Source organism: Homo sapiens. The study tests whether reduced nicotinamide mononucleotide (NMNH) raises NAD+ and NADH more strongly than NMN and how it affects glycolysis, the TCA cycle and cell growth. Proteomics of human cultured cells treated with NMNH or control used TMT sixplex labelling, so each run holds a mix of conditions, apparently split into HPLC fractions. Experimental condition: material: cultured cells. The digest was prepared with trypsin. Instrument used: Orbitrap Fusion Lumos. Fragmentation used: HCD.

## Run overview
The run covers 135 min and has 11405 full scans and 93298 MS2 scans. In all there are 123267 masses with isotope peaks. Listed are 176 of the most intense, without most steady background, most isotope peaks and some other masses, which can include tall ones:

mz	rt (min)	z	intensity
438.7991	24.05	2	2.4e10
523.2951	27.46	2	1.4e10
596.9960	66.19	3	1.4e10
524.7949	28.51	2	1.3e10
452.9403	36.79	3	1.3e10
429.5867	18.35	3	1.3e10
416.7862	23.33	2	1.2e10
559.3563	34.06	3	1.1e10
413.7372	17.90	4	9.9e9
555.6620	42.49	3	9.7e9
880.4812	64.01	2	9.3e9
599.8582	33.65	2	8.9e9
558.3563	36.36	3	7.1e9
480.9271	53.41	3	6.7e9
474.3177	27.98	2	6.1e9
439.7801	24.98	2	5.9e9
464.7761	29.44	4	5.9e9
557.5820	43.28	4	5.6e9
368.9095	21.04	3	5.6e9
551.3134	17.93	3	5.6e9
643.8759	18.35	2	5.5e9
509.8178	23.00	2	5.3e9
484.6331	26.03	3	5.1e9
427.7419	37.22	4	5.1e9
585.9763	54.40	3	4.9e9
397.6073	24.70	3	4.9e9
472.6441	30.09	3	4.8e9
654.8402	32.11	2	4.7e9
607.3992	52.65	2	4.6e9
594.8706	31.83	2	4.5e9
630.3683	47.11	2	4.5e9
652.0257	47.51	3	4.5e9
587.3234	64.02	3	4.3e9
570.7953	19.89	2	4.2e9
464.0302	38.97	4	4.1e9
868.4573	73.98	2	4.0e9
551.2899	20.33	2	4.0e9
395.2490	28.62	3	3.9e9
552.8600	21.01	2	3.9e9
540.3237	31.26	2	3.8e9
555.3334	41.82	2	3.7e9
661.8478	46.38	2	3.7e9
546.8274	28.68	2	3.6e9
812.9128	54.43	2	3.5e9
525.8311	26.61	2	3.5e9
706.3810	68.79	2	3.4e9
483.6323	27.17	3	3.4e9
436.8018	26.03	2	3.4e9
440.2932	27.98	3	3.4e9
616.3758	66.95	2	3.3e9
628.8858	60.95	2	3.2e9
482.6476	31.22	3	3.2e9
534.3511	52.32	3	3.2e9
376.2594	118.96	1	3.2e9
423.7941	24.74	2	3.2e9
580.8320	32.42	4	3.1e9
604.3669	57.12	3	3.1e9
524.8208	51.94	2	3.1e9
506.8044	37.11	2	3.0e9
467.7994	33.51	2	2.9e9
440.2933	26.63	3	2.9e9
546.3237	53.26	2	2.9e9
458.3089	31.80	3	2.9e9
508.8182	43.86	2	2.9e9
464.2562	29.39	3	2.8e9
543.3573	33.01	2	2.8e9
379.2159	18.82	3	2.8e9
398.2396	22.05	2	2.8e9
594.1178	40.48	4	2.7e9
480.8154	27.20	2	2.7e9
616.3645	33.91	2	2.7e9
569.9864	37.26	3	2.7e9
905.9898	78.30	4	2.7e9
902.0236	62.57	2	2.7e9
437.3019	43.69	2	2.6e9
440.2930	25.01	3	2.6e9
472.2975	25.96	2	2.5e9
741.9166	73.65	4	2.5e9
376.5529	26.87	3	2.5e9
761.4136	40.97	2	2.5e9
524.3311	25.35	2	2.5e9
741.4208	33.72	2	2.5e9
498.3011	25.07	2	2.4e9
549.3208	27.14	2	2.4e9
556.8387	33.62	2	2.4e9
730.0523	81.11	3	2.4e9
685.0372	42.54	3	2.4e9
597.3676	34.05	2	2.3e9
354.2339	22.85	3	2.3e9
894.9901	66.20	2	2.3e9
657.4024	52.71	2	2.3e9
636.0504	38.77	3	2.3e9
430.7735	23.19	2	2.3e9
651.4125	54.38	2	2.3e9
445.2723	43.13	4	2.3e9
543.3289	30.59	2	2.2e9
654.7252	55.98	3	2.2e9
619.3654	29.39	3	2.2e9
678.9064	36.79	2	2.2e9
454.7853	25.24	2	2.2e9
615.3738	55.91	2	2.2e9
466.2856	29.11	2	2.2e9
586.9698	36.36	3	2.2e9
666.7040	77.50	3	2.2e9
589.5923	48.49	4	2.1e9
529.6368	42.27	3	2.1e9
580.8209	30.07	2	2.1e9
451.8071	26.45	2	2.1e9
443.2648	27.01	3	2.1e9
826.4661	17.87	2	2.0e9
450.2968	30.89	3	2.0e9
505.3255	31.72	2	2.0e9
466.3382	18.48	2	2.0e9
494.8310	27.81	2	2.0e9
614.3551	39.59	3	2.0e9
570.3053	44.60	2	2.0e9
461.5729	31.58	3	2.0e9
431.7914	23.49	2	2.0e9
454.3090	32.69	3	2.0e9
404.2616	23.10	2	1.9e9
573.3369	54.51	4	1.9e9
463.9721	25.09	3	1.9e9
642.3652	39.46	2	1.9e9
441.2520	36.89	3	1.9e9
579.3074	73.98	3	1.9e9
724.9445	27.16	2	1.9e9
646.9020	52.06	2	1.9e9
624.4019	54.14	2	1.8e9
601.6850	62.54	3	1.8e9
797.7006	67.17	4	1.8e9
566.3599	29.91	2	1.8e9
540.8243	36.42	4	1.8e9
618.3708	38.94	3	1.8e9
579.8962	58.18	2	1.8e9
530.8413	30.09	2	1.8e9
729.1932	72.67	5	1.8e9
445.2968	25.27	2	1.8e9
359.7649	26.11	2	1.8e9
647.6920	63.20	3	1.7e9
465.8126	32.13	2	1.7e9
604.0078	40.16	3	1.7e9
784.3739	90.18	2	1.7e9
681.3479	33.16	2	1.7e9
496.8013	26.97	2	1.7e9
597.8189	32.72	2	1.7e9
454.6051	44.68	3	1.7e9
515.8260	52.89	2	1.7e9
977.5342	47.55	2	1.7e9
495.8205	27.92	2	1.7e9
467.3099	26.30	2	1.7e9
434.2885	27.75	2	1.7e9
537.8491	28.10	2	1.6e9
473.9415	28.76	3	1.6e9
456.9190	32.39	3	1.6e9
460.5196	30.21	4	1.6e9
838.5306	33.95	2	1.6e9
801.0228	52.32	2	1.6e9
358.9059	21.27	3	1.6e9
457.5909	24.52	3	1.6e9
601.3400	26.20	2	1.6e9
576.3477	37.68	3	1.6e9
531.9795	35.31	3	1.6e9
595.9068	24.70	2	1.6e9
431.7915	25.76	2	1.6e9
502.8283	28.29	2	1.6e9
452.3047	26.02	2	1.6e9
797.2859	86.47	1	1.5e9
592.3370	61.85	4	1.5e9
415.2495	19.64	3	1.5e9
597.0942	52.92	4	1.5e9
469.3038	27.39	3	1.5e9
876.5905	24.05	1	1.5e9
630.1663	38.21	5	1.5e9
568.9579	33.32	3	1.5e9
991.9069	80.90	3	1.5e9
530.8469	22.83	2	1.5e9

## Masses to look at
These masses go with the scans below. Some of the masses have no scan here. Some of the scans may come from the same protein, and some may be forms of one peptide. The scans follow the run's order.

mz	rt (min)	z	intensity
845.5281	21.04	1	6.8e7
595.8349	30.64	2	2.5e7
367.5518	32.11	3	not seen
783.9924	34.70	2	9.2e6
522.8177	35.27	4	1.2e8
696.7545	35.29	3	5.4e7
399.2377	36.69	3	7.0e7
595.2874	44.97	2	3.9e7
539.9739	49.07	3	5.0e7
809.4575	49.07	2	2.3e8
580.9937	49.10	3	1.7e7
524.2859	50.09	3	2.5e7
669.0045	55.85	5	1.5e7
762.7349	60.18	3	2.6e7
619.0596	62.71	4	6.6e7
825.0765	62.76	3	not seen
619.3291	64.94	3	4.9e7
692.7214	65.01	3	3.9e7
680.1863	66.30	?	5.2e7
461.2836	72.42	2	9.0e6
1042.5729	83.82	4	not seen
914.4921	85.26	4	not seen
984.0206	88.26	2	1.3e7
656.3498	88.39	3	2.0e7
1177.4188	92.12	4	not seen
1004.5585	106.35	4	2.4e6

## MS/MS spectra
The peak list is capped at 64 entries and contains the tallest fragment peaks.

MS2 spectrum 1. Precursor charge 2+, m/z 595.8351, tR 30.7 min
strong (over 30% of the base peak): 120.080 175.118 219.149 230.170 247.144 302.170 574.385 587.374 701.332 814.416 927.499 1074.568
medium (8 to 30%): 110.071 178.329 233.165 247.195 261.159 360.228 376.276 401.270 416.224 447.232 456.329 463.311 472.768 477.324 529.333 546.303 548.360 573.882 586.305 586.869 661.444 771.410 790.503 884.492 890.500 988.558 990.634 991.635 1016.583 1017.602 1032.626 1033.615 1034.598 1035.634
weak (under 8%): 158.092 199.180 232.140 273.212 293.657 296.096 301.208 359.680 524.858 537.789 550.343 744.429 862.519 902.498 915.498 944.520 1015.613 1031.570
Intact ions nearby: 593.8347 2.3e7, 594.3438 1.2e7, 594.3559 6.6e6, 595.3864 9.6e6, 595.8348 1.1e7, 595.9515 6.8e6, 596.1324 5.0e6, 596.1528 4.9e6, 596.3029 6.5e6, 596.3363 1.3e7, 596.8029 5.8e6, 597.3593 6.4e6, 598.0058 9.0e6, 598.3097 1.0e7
Annotation:
175.118  y1
447.232  y4
302.170  y5++
359.680  y6++
416.224  y7++
944.520  y8
472.768  y8++
546.303  y9++
247.144  b2
360.228  b3
744.429  b6
915.498  b8
158.092  y1-NH3
586.305  y5-NH3
293.657  y5-NH3++
701.332  y6-NH3
814.416  y7-NH3
927.499  y8-NH3
1074.568  y9-NH3
537.789  y9-NH3++
219.149  a2
233.165  int. FL-CO
261.159  int. FL
120.080  immonium F
Possible identities:
- VFLLDRGNTR: 0.99
Protein: Bcl-2-associated transcription factor 1 (BCLAF1, Q9NYF8)

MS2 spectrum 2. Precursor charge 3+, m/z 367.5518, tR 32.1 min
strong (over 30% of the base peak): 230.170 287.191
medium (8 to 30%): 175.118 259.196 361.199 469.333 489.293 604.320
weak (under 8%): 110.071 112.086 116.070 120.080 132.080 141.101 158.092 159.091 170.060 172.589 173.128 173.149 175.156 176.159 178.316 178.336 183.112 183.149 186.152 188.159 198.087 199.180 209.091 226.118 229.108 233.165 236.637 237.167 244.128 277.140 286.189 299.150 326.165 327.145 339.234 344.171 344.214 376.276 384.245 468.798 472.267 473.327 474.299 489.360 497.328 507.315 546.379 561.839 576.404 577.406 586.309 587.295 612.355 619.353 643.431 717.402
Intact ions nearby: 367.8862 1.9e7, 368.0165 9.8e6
Annotation: none made
Possible identities: no reliable match

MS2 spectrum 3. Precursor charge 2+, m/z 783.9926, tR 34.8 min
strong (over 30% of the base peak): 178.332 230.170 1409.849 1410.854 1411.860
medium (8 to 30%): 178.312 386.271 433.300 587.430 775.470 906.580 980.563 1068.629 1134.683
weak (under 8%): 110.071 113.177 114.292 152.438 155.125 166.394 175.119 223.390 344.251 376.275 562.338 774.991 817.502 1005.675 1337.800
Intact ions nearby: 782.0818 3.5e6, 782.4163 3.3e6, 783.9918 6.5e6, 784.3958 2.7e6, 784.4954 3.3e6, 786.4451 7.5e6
Annotation:
376.275  y1
433.300  y2
562.338  y3
817.502  y6
980.563  y7
587.430  b1
906.580  b4
1134.683  b6
774.991  precursor-H2O++
775.470  precursor-NH3++
230.170  intact tag
Possible identities:
- [TMT6plex]-K[TMT6plex]YGVVEGK[TMT6plex]: 0.99
Protein: Fructose-2,6-bisphosphatase TIGAR (TIGAR, Q9NQ88)

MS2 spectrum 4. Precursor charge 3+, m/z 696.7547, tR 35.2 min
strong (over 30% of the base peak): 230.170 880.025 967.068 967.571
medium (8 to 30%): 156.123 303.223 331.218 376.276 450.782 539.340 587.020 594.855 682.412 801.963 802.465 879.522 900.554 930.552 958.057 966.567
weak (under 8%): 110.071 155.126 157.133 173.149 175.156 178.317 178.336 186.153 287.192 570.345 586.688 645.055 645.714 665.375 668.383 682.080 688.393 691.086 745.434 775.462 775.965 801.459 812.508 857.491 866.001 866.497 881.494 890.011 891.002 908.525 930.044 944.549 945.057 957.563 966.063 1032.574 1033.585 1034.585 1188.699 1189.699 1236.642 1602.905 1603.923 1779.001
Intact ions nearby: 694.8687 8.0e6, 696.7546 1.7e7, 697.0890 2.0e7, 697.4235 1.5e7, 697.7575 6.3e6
Annotation:
376.276  y1
539.340  y2
668.383  y3
1188.699  y5
594.855  y5++
879.522  y8++
586.688  y8+++
331.218  b1
900.554  b4
450.782  b4++
775.462  b7++
303.223  a1
691.086  precursor-NH3+++
230.170  intact tag
775.965  b7++ iso1
1189.699  y5 iso1
Possible identities:
- [TMT6plex]-TPK[TMT6plex]DYK[TMT6plex]EYK[TMT6plex]: 0.99
Protein: Bcl-2-associated transcription factor 1 (BCLAF1, Q9NYF8)

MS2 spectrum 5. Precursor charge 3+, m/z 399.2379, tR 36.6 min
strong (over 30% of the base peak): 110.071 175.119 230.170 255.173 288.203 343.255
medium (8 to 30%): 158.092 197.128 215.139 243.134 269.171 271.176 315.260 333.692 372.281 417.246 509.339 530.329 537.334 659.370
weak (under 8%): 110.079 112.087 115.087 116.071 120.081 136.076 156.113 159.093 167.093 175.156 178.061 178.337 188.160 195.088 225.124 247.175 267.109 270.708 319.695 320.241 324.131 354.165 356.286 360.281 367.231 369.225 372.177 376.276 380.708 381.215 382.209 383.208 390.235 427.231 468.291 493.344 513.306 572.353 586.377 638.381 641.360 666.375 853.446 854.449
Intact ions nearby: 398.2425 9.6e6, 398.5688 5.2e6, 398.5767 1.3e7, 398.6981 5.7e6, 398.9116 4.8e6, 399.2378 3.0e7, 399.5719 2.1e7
Annotation:
175.119  y1
288.203  y2
417.246  y3
530.329  y4
659.370  y5
853.446  y7
427.231  y7++
343.255  b1
537.334  b3
269.171  b3++
666.375  b4
333.692  b4++
390.235  b5++
158.092  y1-NH3
271.176  y2-NH3
513.306  y4-NH3
641.360  y5-H2O
315.260  a1
372.281  a2
509.339  a3
638.381  a4
167.093  int. GH-CO
195.088  int. GH
215.139  int. EL-CO
225.124  int. EL-H2O
243.134  int. EL
267.109  int. HE
324.131  int. GHE
354.165  int. ELE-H2O
372.177  int. ELE
110.071  immonium H
112.087  immonium R-NH3
230.170  intact tag
854.449  y7 iso1
Possible identities:
- [TMT6plex]-LGHELELR: 0.99
Protein: Spectrin beta chain, non-erythrocytic 2 (SPTBN2, O15020)

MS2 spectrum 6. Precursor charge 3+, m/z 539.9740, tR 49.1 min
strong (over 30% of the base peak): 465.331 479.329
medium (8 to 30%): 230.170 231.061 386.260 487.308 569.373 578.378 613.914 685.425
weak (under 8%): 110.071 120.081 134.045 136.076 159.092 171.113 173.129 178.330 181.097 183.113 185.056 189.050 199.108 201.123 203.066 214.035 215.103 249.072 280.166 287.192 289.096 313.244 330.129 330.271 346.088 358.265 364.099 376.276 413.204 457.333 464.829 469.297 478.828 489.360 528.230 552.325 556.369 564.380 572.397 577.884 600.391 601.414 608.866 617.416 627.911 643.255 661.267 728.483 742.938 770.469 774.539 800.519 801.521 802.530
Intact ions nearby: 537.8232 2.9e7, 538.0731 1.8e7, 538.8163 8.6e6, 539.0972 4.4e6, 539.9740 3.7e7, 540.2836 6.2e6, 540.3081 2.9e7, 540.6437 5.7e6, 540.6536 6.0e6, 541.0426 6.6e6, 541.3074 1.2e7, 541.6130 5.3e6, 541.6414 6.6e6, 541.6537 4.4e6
Annotation:
134.045  y1
249.072  y2
364.099  y3
661.267  y6
287.192  b1
386.260  b2
487.308  b3
600.391  b4
479.329  b5++
578.378  b7++
627.911  b8++
685.425  b9++
742.938  b10++
231.061  y2-H2O
346.088  y3-H2O
643.255  y6-H2O
469.297  b3-H2O
569.373  b7-H2O++
358.265  a2
572.397  a4
171.113  int. PT-CO
173.129  int. VT-CO
181.097  int. PT-H2O
183.113  int. VT-H2O
199.108  int. PT
201.123  int. VT
215.103  int. VD
330.129  int. VDD
413.204  int. PTVD
528.230  int. PTVDD
556.369  int. K[TMT6plex]PT
230.170  intact tag
Possible identities:
- [TMT6plex]-GVTIK[TMT6plex]PTVDDD: 0.99
Protein: Eukaryotic translation initiation factor 2 subunit 3 (EIF2S3, P41091) (or a close relative)

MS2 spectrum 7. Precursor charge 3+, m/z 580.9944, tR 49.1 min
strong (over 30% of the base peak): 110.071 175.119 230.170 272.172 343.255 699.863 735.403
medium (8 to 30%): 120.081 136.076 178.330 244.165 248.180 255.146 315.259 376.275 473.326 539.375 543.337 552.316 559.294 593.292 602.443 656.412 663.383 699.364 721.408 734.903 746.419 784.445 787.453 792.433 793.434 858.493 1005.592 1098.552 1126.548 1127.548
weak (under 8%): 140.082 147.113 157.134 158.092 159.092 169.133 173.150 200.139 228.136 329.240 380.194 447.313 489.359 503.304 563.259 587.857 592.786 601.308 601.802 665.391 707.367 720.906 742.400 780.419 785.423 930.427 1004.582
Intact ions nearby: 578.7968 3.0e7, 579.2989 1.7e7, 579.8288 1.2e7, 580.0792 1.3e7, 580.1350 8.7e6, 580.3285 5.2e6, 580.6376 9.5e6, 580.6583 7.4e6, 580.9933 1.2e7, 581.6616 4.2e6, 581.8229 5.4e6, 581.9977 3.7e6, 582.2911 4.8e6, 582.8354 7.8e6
Annotation:
175.119  y1
272.172  y2
699.364  y12++
343.255  b1
539.375  b3
734.903  b11++
158.092  y1-NH3
255.146  y2-NH3
592.786  y10-NH3++
315.259  a1
120.081  immonium F
230.170  intact tag
593.292  y10-NH3++ iso1
699.863  y12++ iso1
735.403  b11++ iso1
Possible identities:
- [TMT6plex]-IPVPPRDFTSEPR selected as M+1: 0.55
- another sequence or form: 0.45
Protein: Eukaryotic translation initiation factor 2 subunit 3 (EIF2S3, P41091) (or a close relative), if the peptide is right

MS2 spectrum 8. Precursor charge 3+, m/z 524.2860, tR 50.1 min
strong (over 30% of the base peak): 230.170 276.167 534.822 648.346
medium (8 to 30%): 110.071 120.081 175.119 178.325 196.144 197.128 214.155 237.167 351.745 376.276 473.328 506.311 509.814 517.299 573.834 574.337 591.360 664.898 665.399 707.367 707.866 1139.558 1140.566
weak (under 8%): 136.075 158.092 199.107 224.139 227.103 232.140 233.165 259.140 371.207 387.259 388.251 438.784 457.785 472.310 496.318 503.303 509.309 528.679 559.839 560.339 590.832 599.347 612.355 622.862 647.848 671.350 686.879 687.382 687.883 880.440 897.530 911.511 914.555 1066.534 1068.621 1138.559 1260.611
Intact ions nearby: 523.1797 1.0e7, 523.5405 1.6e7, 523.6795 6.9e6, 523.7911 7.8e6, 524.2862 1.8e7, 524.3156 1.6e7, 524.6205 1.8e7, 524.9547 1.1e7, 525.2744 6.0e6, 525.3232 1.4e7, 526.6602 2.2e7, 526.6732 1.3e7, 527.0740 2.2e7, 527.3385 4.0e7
Annotation:
175.119  y1
276.167  y2
387.259  b2++
517.299  b4++
590.832  b5++
648.346  b6++
158.092  y1-NH3
259.140  y2-NH3
388.251  a1
120.081  immonium F
230.170  intact tag
Possible identities:
- [TMT6plex]-WK[TMT6plex]MEFDTR: 0.99
Protein: NADH dehydrogenase [ubiquinone] iron-sulfur protein 4, mitochondrial (NDUFS4, O43181)

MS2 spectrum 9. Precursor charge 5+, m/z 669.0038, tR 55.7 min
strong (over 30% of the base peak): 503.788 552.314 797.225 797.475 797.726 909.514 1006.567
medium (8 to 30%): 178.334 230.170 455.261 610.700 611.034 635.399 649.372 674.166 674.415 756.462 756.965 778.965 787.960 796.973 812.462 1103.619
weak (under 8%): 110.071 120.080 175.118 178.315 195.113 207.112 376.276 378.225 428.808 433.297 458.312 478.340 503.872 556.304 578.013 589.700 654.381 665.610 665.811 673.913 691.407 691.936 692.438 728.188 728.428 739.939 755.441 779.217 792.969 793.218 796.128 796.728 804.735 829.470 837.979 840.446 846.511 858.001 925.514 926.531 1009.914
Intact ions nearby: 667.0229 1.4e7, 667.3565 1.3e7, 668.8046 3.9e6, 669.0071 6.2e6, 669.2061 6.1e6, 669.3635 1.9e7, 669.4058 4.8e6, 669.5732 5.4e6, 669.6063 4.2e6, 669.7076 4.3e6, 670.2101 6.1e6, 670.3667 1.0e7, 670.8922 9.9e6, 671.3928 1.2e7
Annotation:
376.276  y1
433.297  y2
649.372  y4
654.381  y8++
787.960  y11++
610.700  y13+++
691.407  y15+++
428.808  b4++
478.340  b5++
635.399  b8++
691.936  b9++
756.462  b10++
589.700  b12+++
230.170  intact tag
611.034  y13+++ iso1
692.438  b9++ iso1
756.965  b10++ iso1
Possible identities:
- [TMT6plex]-GVLK[TMT6plex]VGQEIEVRPGIVSK[TMT6plex]DSEGK[TMT6plex]: 0.90
Protein: Eukaryotic translation initiation factor 2 subunit 3 (EIF2S3, P41091)

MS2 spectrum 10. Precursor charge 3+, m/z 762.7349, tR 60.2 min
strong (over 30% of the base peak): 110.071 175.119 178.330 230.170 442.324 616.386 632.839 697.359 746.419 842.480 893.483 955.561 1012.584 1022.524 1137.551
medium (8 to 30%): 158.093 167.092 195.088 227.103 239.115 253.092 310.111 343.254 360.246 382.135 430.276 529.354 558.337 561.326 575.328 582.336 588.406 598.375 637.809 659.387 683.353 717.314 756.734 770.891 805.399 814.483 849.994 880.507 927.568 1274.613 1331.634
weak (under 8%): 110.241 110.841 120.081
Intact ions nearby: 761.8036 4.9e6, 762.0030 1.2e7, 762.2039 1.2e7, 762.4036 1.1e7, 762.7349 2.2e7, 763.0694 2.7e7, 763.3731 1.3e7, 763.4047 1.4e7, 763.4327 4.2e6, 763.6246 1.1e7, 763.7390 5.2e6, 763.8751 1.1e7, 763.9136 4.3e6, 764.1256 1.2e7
Annotation:
175.119  y1
430.276  y4
558.337  y5
659.387  y6
746.419  y7
893.483  y8
1022.524  y9
1137.551  y10
1274.613  y11
637.809  y11++
1331.634  y12
343.254  b1
442.324  b2
529.354  b3
616.386  b4
842.480  b6
955.561  b7
1012.584  b8
575.328  b9++
632.839  b10++
697.359  b11++
770.891  b12++
158.093  y1-NH3
598.375  b4-H2O
805.399  b13-H2O++
814.483  a6
927.568  a7
756.734  precursor-H2O+++
167.092  int. GH-CO
195.088  int. GH
227.103  int. PE
253.092  int. HD
382.135  int. HDE
110.071  immonium H
120.081  immonium F
230.170  intact tag
Possible identities:
- [TMT6plex]-LVSSPELGHDEFSTQALAR: 0.99
Protein: Spectrin beta chain, non-erythrocytic 2 (SPTBN2, O15020)

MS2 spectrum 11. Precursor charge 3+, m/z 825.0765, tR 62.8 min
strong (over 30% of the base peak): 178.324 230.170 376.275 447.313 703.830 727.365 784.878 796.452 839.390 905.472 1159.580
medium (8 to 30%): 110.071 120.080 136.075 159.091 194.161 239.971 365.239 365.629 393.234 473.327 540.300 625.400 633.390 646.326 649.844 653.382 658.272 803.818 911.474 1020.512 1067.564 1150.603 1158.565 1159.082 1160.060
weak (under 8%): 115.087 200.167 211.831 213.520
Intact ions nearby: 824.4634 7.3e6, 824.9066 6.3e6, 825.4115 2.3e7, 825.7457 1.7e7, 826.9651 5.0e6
Annotation:
376.275  y1
447.313  y2
633.390  y3
796.452  y4
911.474  y5
1067.564  y7
727.365  y10++
784.878  y11++
393.234  b1
540.300  b2
653.382  b3
905.472  b5
1020.512  b6
646.326  b8++
703.830  b9++
839.390  b12++
1159.580  b7-NH3
365.239  a1
625.400  a3
110.071  immonium H
120.080  immonium F
136.075  immonium Y
159.091  immonium W
230.170  intact tag
Possible identities:
- [TMT6plex]-YFLHDDRDDGVDYWAK[TMT6plex]: 0.99
Protein: Bcl-2-associated transcription factor 1 (BCLAF1, Q9NYF8)

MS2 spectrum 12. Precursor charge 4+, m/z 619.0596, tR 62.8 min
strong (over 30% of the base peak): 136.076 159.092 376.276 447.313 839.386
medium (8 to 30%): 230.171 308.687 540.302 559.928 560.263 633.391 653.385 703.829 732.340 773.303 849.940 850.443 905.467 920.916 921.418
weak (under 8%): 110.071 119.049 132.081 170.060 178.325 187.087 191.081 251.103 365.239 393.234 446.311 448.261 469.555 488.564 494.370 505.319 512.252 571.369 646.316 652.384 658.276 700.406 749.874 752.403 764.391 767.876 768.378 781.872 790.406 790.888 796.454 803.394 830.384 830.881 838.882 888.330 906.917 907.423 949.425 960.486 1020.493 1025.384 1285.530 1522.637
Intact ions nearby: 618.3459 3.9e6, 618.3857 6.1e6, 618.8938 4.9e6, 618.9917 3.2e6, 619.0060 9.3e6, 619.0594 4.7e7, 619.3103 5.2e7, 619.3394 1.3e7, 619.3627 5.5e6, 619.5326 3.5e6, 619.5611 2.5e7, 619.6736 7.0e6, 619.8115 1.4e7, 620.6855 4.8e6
The same neutral mass as scan 11, at another charge and at about the same time. The peaks in common include scan 11's b6, b8++, b9++, b12++, y1, y2, y3 and y4.
Annotation:
376.276  y1
447.313  y2
633.391  y3
796.454  y4
393.234  b1
540.302  b2
653.385  b3
905.467  b5
1020.493  b6
646.316  b8++
703.829  b9++
469.555  b9+++
732.340  b10++
488.564  b10+++
781.872  b11++
839.386  b12++
559.928  b12+++
920.916  b13++
308.687  y3-NH3++
830.384  b12-H2O++
830.881  b12-NH3++
365.239  a1
110.071  immonium H
136.076  immonium Y
159.092  immonium W
230.171  intact tag
560.263  b12+++ iso1
921.418  b13++ iso1
Possible identities:
- [TMT6plex]-YFLHDDRDDGVDYWAK[TMT6plex]: 0.99
Protein: Bcl-2-associated transcription factor 1 (BCLAF1, Q9NYF8)

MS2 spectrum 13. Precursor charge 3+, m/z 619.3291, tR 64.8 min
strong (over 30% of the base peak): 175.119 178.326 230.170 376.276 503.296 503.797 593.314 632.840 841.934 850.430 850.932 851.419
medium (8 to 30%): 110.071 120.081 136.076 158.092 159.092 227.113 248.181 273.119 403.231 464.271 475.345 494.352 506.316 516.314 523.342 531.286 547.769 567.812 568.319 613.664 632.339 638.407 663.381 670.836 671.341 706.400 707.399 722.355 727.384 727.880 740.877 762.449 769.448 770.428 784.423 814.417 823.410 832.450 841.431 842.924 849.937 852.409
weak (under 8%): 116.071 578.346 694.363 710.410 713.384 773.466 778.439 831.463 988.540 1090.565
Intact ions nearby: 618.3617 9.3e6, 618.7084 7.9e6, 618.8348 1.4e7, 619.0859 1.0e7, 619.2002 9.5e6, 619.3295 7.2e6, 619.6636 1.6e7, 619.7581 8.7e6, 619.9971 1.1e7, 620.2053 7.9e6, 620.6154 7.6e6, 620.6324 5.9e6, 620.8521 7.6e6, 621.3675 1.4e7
Annotation:
175.119  y1
403.231  y3
516.314  y4
663.381  y5
762.449  y6
503.296  y8++
567.812  y9++
632.339  y10++
593.314  b3
722.355  b4
547.769  b7++
670.836  b9++
727.384  b10++
841.431  b12++
158.092  y1-NH3
273.119  y2-NH3
694.363  a4
120.081  immonium F
230.170  intact tag
503.797  y8++ iso1
671.341  b9++ iso1
Possible identities:
- [TMT6plex]-FTDEESRVFLLDR: 0.99
Protein: Bcl-2-associated transcription factor 1 (BCLAF1, Q9NYF8)

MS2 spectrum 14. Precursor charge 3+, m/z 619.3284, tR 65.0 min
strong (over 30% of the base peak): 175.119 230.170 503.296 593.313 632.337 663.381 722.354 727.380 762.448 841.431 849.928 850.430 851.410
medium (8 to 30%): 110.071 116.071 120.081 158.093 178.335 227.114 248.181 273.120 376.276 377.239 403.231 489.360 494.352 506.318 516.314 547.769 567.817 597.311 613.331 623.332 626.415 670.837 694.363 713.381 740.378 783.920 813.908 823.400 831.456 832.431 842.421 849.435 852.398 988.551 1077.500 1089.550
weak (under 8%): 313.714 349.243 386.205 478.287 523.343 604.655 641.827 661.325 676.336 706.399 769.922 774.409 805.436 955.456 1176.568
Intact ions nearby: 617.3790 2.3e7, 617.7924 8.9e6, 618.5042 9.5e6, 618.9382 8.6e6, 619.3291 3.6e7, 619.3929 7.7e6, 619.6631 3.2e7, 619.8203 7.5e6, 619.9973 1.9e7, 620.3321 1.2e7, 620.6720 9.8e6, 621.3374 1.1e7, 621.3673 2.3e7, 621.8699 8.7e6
The same precursor as scan 13 and at about the same time. Recurring here: scan 13's y1, y3, y4, y5, y6, y8++, y9++ and y10++.
Annotation:
175.119  y1
403.231  y3
516.314  y4
663.381  y5
762.448  y6
503.296  y8++
567.817  y9++
632.337  y10++
740.378  y12++
377.239  b1
478.287  b2
593.313  b3
722.354  b4
547.769  b7++
670.837  b9++
727.380  b10++
783.920  b11++
841.431  b12++
158.093  y1-NH3
273.120  y2-NH3
386.205  y3-NH3
988.551  y8-NH3
623.332  y10-H2O++
1077.500  b7-NH3
1176.568  b8-NH3
832.431  b12-H2O++
349.243  a1
694.363  a4
613.331  precursor-H2O+++
120.081  immonium F
230.170  intact tag
Possible identities:
- [TMT6plex]-FTDEESRVFLLDR: 0.99
Protein: Bcl-2-associated transcription factor 1 (BCLAF1, Q9NYF8)

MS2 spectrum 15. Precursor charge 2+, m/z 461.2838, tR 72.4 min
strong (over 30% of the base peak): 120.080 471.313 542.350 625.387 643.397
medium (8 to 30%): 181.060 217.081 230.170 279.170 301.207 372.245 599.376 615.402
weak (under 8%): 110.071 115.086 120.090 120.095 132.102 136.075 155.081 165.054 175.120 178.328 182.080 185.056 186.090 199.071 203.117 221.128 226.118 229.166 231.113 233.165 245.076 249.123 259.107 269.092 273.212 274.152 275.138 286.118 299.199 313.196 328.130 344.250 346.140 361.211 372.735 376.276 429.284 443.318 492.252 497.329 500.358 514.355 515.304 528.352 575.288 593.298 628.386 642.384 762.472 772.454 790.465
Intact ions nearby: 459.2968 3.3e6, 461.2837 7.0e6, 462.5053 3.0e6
Annotation: none made
Possible identities: unassigned

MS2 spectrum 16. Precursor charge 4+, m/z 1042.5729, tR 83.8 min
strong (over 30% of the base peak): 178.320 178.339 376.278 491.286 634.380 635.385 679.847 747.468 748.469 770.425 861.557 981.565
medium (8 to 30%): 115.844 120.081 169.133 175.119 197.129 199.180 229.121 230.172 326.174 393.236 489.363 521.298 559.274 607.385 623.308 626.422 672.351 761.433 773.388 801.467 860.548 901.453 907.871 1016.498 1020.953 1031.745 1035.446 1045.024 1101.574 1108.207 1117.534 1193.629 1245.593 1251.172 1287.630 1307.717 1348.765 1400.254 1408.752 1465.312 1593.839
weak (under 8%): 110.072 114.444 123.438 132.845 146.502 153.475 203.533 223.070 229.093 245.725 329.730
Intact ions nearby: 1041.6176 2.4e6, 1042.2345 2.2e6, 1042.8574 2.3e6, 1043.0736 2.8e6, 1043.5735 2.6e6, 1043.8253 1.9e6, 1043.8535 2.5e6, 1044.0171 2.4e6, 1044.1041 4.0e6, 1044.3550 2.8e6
Annotation:
376.278  y1
489.363  y2
626.422  y3
981.565  y6
491.286  y6++
1348.765  y20++
672.351  b4
773.388  b5
901.453  b6
1016.498  b7
1117.534  b8
1245.593  b9
1193.629  b17++
1251.172  b18++
1307.717  b19++
1408.752  b21++
1465.312  b22++
1593.839  b25++
1400.254  b21-NH3++
326.174  int. VPE
110.072  immonium H
230.172  intact tag
Possible identities:
- [TMT6plex]-AQDQTQDTQLITVDEK[TMT6plex]LDITTLTGVPEEHIK[TMT6plex]: 0.99
Protein: NADH dehydrogenase [ubiquinone] iron-sulfur protein 4, mitochondrial (NDUFS4, O43181)

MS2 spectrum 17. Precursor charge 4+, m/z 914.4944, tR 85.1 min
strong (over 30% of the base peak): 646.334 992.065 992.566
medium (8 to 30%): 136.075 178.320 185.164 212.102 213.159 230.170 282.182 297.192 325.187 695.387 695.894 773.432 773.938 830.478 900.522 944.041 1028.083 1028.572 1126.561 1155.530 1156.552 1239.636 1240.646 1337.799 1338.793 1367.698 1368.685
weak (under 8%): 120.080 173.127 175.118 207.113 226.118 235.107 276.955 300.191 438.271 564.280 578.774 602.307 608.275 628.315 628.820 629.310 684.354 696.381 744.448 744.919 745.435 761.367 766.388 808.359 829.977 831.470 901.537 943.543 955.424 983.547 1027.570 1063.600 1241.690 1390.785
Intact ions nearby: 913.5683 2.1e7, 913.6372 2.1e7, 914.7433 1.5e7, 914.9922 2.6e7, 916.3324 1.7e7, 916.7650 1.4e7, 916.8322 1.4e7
Annotation:
175.118  y1
646.334  y5
761.367  y6
695.387  y10++
744.919  y11++
773.432  y12++
829.977  y13++
943.543  y16++
992.065  y17++
1027.570  y18++
213.159  b2
300.191  b3
1126.561  b10
1239.636  b11
1367.698  b12
684.354  b12++
628.315  y5-H2O
629.310  y5-NH3
983.547  y17-NH3++
282.182  b3-H2O
185.164  a2
207.113  int. YA-CO
212.102  int. PGG
226.118  int. APG
235.107  int. YA
325.187  int. PGGL
438.271  int. PGGLI
120.080  immonium F
136.075  immonium Y
230.170  intact tag
695.894  y10++ iso1
773.938  y12++ iso1
992.566  y17++ iso1
1240.646  b11 iso1
Possible identities:
- IVSLFAEHNDLQYAAPGGLIGVGTK[TMT6plex]IDPTLC[Carbamidomethyl]R: 0.90
Protein: Eukaryotic translation initiation factor 2 subunit 3 (EIF2S3, P41091) (or a close relative)

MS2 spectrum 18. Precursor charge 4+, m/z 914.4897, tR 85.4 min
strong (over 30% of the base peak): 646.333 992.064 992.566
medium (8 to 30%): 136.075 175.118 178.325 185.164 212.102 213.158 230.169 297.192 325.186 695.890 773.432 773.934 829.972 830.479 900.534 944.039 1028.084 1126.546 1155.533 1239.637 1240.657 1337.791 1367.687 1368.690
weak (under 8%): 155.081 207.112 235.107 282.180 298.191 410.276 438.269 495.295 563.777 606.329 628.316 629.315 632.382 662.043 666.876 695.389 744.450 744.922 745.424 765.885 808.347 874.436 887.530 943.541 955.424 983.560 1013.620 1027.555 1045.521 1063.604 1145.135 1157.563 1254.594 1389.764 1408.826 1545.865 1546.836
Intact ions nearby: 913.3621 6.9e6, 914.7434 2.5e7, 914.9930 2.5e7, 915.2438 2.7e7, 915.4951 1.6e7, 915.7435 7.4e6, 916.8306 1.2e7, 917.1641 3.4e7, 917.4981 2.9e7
The same precursor as scan 17 and at about the same time. Shared peaks include scan 17's y1, y5, y10++, y11++, y12++, y13++, y16++ and y17++.
Annotation:
175.118  y1
646.333  y5
874.436  y7
666.876  y9++
1389.764  y10
695.389  y10++
744.922  y11++
1545.865  y12
773.432  y12++
829.972  y13++
943.541  y16++
992.064  y17++
213.158  b2
1126.546  b10
563.777  b10++
1239.637  b11
1367.687  b12
765.885  b13++
628.316  y5-H2O
629.315  y5-NH3
983.560  y17-NH3++
282.180  b3-H2O
185.164  a2
155.081  int. PG
207.112  int. YA-CO
212.102  int. PGG
235.107  int. YA
325.186  int. PGGL
438.269  int. PGGLI
495.295  int. PGGLIG
136.075  immonium Y
230.169  intact tag
745.424  y11++ iso1
773.934  y12++ iso1
830.479  y13++ iso1
992.566  y17++ iso1
1368.690  b12 iso1
Possible identities:
- IVSLFAEHNDLQYAAPGGLIGVGTK[TMT6plex]IDPTLC[Carbamidomethyl]R: 0.90
Protein: Eukaryotic translation initiation factor 2 subunit 3 (EIF2S3, P41091) (or a close relative)

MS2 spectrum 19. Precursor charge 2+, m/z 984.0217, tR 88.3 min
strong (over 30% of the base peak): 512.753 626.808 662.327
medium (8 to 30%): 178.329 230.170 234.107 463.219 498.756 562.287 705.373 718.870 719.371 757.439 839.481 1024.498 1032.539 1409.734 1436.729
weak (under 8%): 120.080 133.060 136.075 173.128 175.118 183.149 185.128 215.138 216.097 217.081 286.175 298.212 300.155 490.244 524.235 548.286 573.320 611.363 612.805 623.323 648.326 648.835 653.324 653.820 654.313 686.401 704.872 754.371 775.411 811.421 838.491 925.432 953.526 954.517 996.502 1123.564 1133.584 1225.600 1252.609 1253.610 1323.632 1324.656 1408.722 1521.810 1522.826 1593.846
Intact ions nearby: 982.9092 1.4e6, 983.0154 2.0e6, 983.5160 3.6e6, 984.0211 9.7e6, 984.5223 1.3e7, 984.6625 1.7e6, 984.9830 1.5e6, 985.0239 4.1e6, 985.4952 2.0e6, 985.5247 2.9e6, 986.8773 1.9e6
Annotation:
133.060  y1
234.107  y2
623.323  b5
754.371  b6
925.432  b8
1024.498  b9
512.753  b9++
1123.564  b10
562.287  b10++
1252.609  b11
626.808  b11++
662.327  b12++
1436.729  b13
718.870  b13++
775.411  b14++
216.097  y2-H2O
217.081  y2-NH3
653.324  b12-H2O++
653.820  b12-NH3++
173.128  a2
996.502  a9
185.128  int. AL
215.138  int. LT
286.175  int. ALT
298.212  int. ALI
300.155  int. VEA
719.371  b13++ iso1
1253.610  b11 iso1
Possible identities:
- SLREHMGNVVEALIALTN: 0.99
Protein: Huntingtin-interacting protein K (HYPK, Q9NX55)

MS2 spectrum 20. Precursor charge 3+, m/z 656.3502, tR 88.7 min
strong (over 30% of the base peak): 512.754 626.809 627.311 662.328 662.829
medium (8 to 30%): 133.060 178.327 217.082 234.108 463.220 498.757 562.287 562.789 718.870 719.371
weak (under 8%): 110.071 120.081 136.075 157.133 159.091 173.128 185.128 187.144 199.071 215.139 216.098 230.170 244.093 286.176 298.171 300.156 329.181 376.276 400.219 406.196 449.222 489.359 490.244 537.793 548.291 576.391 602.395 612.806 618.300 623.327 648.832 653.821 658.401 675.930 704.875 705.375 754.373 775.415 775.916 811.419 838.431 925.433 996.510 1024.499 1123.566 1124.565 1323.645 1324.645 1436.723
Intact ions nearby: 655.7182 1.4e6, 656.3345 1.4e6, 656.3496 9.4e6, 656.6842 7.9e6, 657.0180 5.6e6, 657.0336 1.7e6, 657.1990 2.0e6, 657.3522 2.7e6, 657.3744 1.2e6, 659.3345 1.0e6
The same neutral mass as scan 19, at another charge and at about the same time. Recurring here: scan 19's b10++, b11++, b12++, b13, b13++, b14++, y1 and y2.
Annotation:
133.060  y1
234.108  y2
623.327  b5
754.373  b6
406.196  b7++
925.433  b8
463.220  b8++
1024.499  b9
512.754  b9++
1123.566  b10
562.287  b10++
626.809  b11++
1323.645  b12
662.328  b12++
1436.723  b13
718.870  b13++
775.415  b14++
216.098  y2-H2O
217.082  y2-NH3
329.181  y3-H2O
400.219  y4-H2O
618.300  b11-NH3++
173.128  a2
996.510  a9
157.133  int. AL-CO
185.128  int. AL
187.144  int. LT-CO
215.139  int. LT
286.176  int. ALT
300.156  int. VEA
110.071  immonium H
562.789  b10++ iso1
627.311  b11++ iso1
662.829  b12++ iso1
775.916  b14++ iso1
1124.565  b10 iso1
1324.645  b12 iso1
Possible identities:
- SLREHMGNVVEALIALTN: 0.99
Protein: Huntingtin-interacting protein K (HYPK, Q9NX55)

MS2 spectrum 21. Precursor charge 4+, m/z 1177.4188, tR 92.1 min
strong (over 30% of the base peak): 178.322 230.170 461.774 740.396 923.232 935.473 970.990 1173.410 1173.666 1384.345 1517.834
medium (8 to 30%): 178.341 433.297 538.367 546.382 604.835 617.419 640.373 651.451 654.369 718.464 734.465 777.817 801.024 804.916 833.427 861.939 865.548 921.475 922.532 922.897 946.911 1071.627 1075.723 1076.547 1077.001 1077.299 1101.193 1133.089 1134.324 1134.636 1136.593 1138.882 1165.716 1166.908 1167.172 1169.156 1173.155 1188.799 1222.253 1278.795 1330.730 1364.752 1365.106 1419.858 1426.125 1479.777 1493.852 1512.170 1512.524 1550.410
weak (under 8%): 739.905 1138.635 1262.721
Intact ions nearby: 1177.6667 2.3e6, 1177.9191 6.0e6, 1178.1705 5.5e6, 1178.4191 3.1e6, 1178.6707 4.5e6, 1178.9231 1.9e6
Annotation: none made
Possible identities: no reliable match

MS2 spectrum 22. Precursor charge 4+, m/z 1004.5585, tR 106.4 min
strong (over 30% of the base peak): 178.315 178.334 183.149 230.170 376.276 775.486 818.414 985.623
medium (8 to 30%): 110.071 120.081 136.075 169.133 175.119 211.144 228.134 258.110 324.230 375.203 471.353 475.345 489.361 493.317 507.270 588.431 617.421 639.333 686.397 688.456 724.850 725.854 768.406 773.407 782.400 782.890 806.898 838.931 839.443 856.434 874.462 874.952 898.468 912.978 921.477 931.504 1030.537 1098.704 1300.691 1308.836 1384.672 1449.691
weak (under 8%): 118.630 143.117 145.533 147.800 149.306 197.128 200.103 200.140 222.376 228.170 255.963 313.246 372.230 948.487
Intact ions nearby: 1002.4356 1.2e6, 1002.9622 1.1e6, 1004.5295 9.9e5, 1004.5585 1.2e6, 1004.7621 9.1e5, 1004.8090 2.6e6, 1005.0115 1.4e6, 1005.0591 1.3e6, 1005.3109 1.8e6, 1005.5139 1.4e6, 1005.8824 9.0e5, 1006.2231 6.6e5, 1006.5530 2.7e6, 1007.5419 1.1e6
Annotation:
376.276  y1
489.361  y2
617.421  y3
688.456  y4
775.486  y5
985.623  y7
493.317  y7++
1098.704  y8
1308.836  y10
1030.537  b7
725.854  b10++
782.400  b11++
838.931  b12++
874.462  b13++
471.353  y2-H2O
258.110  int. AEG
324.230  int. PII
375.203  int. FVQ
120.081  immonium F
136.075  immonium Y
230.170  intact tag
Possible identities:
- ESQAK[TMT6plex]EQYEQILAFVQGTVAEGAPIIPISAQLK[TMT6plex]: 0.90
Protein: Eukaryotic translation initiation factor 2 subunit 3 (EIF2S3, P41091)

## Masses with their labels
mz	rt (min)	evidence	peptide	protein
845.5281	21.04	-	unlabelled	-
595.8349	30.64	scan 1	VFLLDRGNTR	BCLAF1
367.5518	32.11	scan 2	unlabelled	-
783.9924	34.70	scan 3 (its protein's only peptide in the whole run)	[TMT6plex]-K[TMT6plex]YGVVEGK[TMT6plex]	TIGAR (rests on one peptide)
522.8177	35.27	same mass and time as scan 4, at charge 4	[TMT6plex]-TPK[TMT6plex]DYK[TMT6plex]EYK[TMT6plex]	BCLAF1
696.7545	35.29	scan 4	[TMT6plex]-TPK[TMT6plex]DYK[TMT6plex]EYK[TMT6plex]	BCLAF1
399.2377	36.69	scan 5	[TMT6plex]-LGHELELR	SPTBN2
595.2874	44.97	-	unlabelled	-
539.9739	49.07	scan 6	[TMT6plex]-GVTIK[TMT6plex]PTVDDD	EIF2S3 (or a close relative)
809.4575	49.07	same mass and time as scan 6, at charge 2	[TMT6plex]-GVTIK[TMT6plex]PTVDDD	EIF2S3 (or a close relative)
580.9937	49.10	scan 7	[TMT6plex]-IPVPPRDFTSEPR selected as M+1 (uncertain)	EIF2S3 (or a close relative), if the peptide is right
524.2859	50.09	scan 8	[TMT6plex]-WK[TMT6plex]MEFDTR	NDUFS4
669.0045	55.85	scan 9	[TMT6plex]-GVLK[TMT6plex]VGQEIEVRPGIVSK[TMT6plex]DSEGK[TMT6plex]	EIF2S3
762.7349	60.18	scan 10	[TMT6plex]-LVSSPELGHDEFSTQALAR	SPTBN2
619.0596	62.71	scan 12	[TMT6plex]-YFLHDDRDDGVDYWAK[TMT6plex]	BCLAF1
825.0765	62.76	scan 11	[TMT6plex]-YFLHDDRDDGVDYWAK[TMT6plex]	BCLAF1
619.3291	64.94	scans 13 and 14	[TMT6plex]-FTDEESRVFLLDR	BCLAF1
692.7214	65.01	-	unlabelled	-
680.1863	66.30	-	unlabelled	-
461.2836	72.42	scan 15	unlabelled	-
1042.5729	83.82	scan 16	[TMT6plex]-AQDQTQDTQLITVDEK[TMT6plex]LDITTLTGVPEEHIK[TMT6plex]	NDUFS4
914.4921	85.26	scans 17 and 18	IVSLFAEHNDLQYAAPGGLIGVGTK[TMT6plex]IDPTLC[Carbamidomethyl]R	EIF2S3 (or a close relative)
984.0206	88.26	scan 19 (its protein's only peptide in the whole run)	SLREHMGNVVEALIALTN	HYPK (rests on one peptide)
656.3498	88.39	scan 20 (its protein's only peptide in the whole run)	SLREHMGNVVEALIALTN	HYPK (rests on one peptide)
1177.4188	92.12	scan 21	unlabelled	-
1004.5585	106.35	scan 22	ESQAK[TMT6plex]EQYEQILAFVQGTVAEGAPIIPISAQLK[TMT6plex]	EIF2S3

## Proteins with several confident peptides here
- Scans 1, 4, 11, 12, 13 and 14: 4 peptides of Bcl-2-associated transcription factor 1 (BCLAF1, Q9NYF8). These scans cover residues 340-356, 726-734 and 846-861 of its 920 residues.
- Scans 5 and 10: 2 peptides of Spectrin beta chain, non-erythrocytic 2 (SPTBN2, O15020). These scans cover residues 769-787 and 1573-1580 of its 2390 residues.
- Scans 6, 9, 17, 18 and 22: 4 peptides of Eukaryotic translation initiation factor 2 subunit 3 (EIF2S3, P41091). These scans cover residues 197-229, 286-308, 318-349 and 462-472 of its 472 residues. 2 of the peptides could also come from a close relative. Scan 7 may belong here too.
- Scans 8 and 16: 2 peptides of NADH dehydrogenase [ubiquinone] iron-sulfur protein 4, mitochondrial (NDUFS4, O43181). These scans cover residues 43-73 and 97-104 of its 175 residues.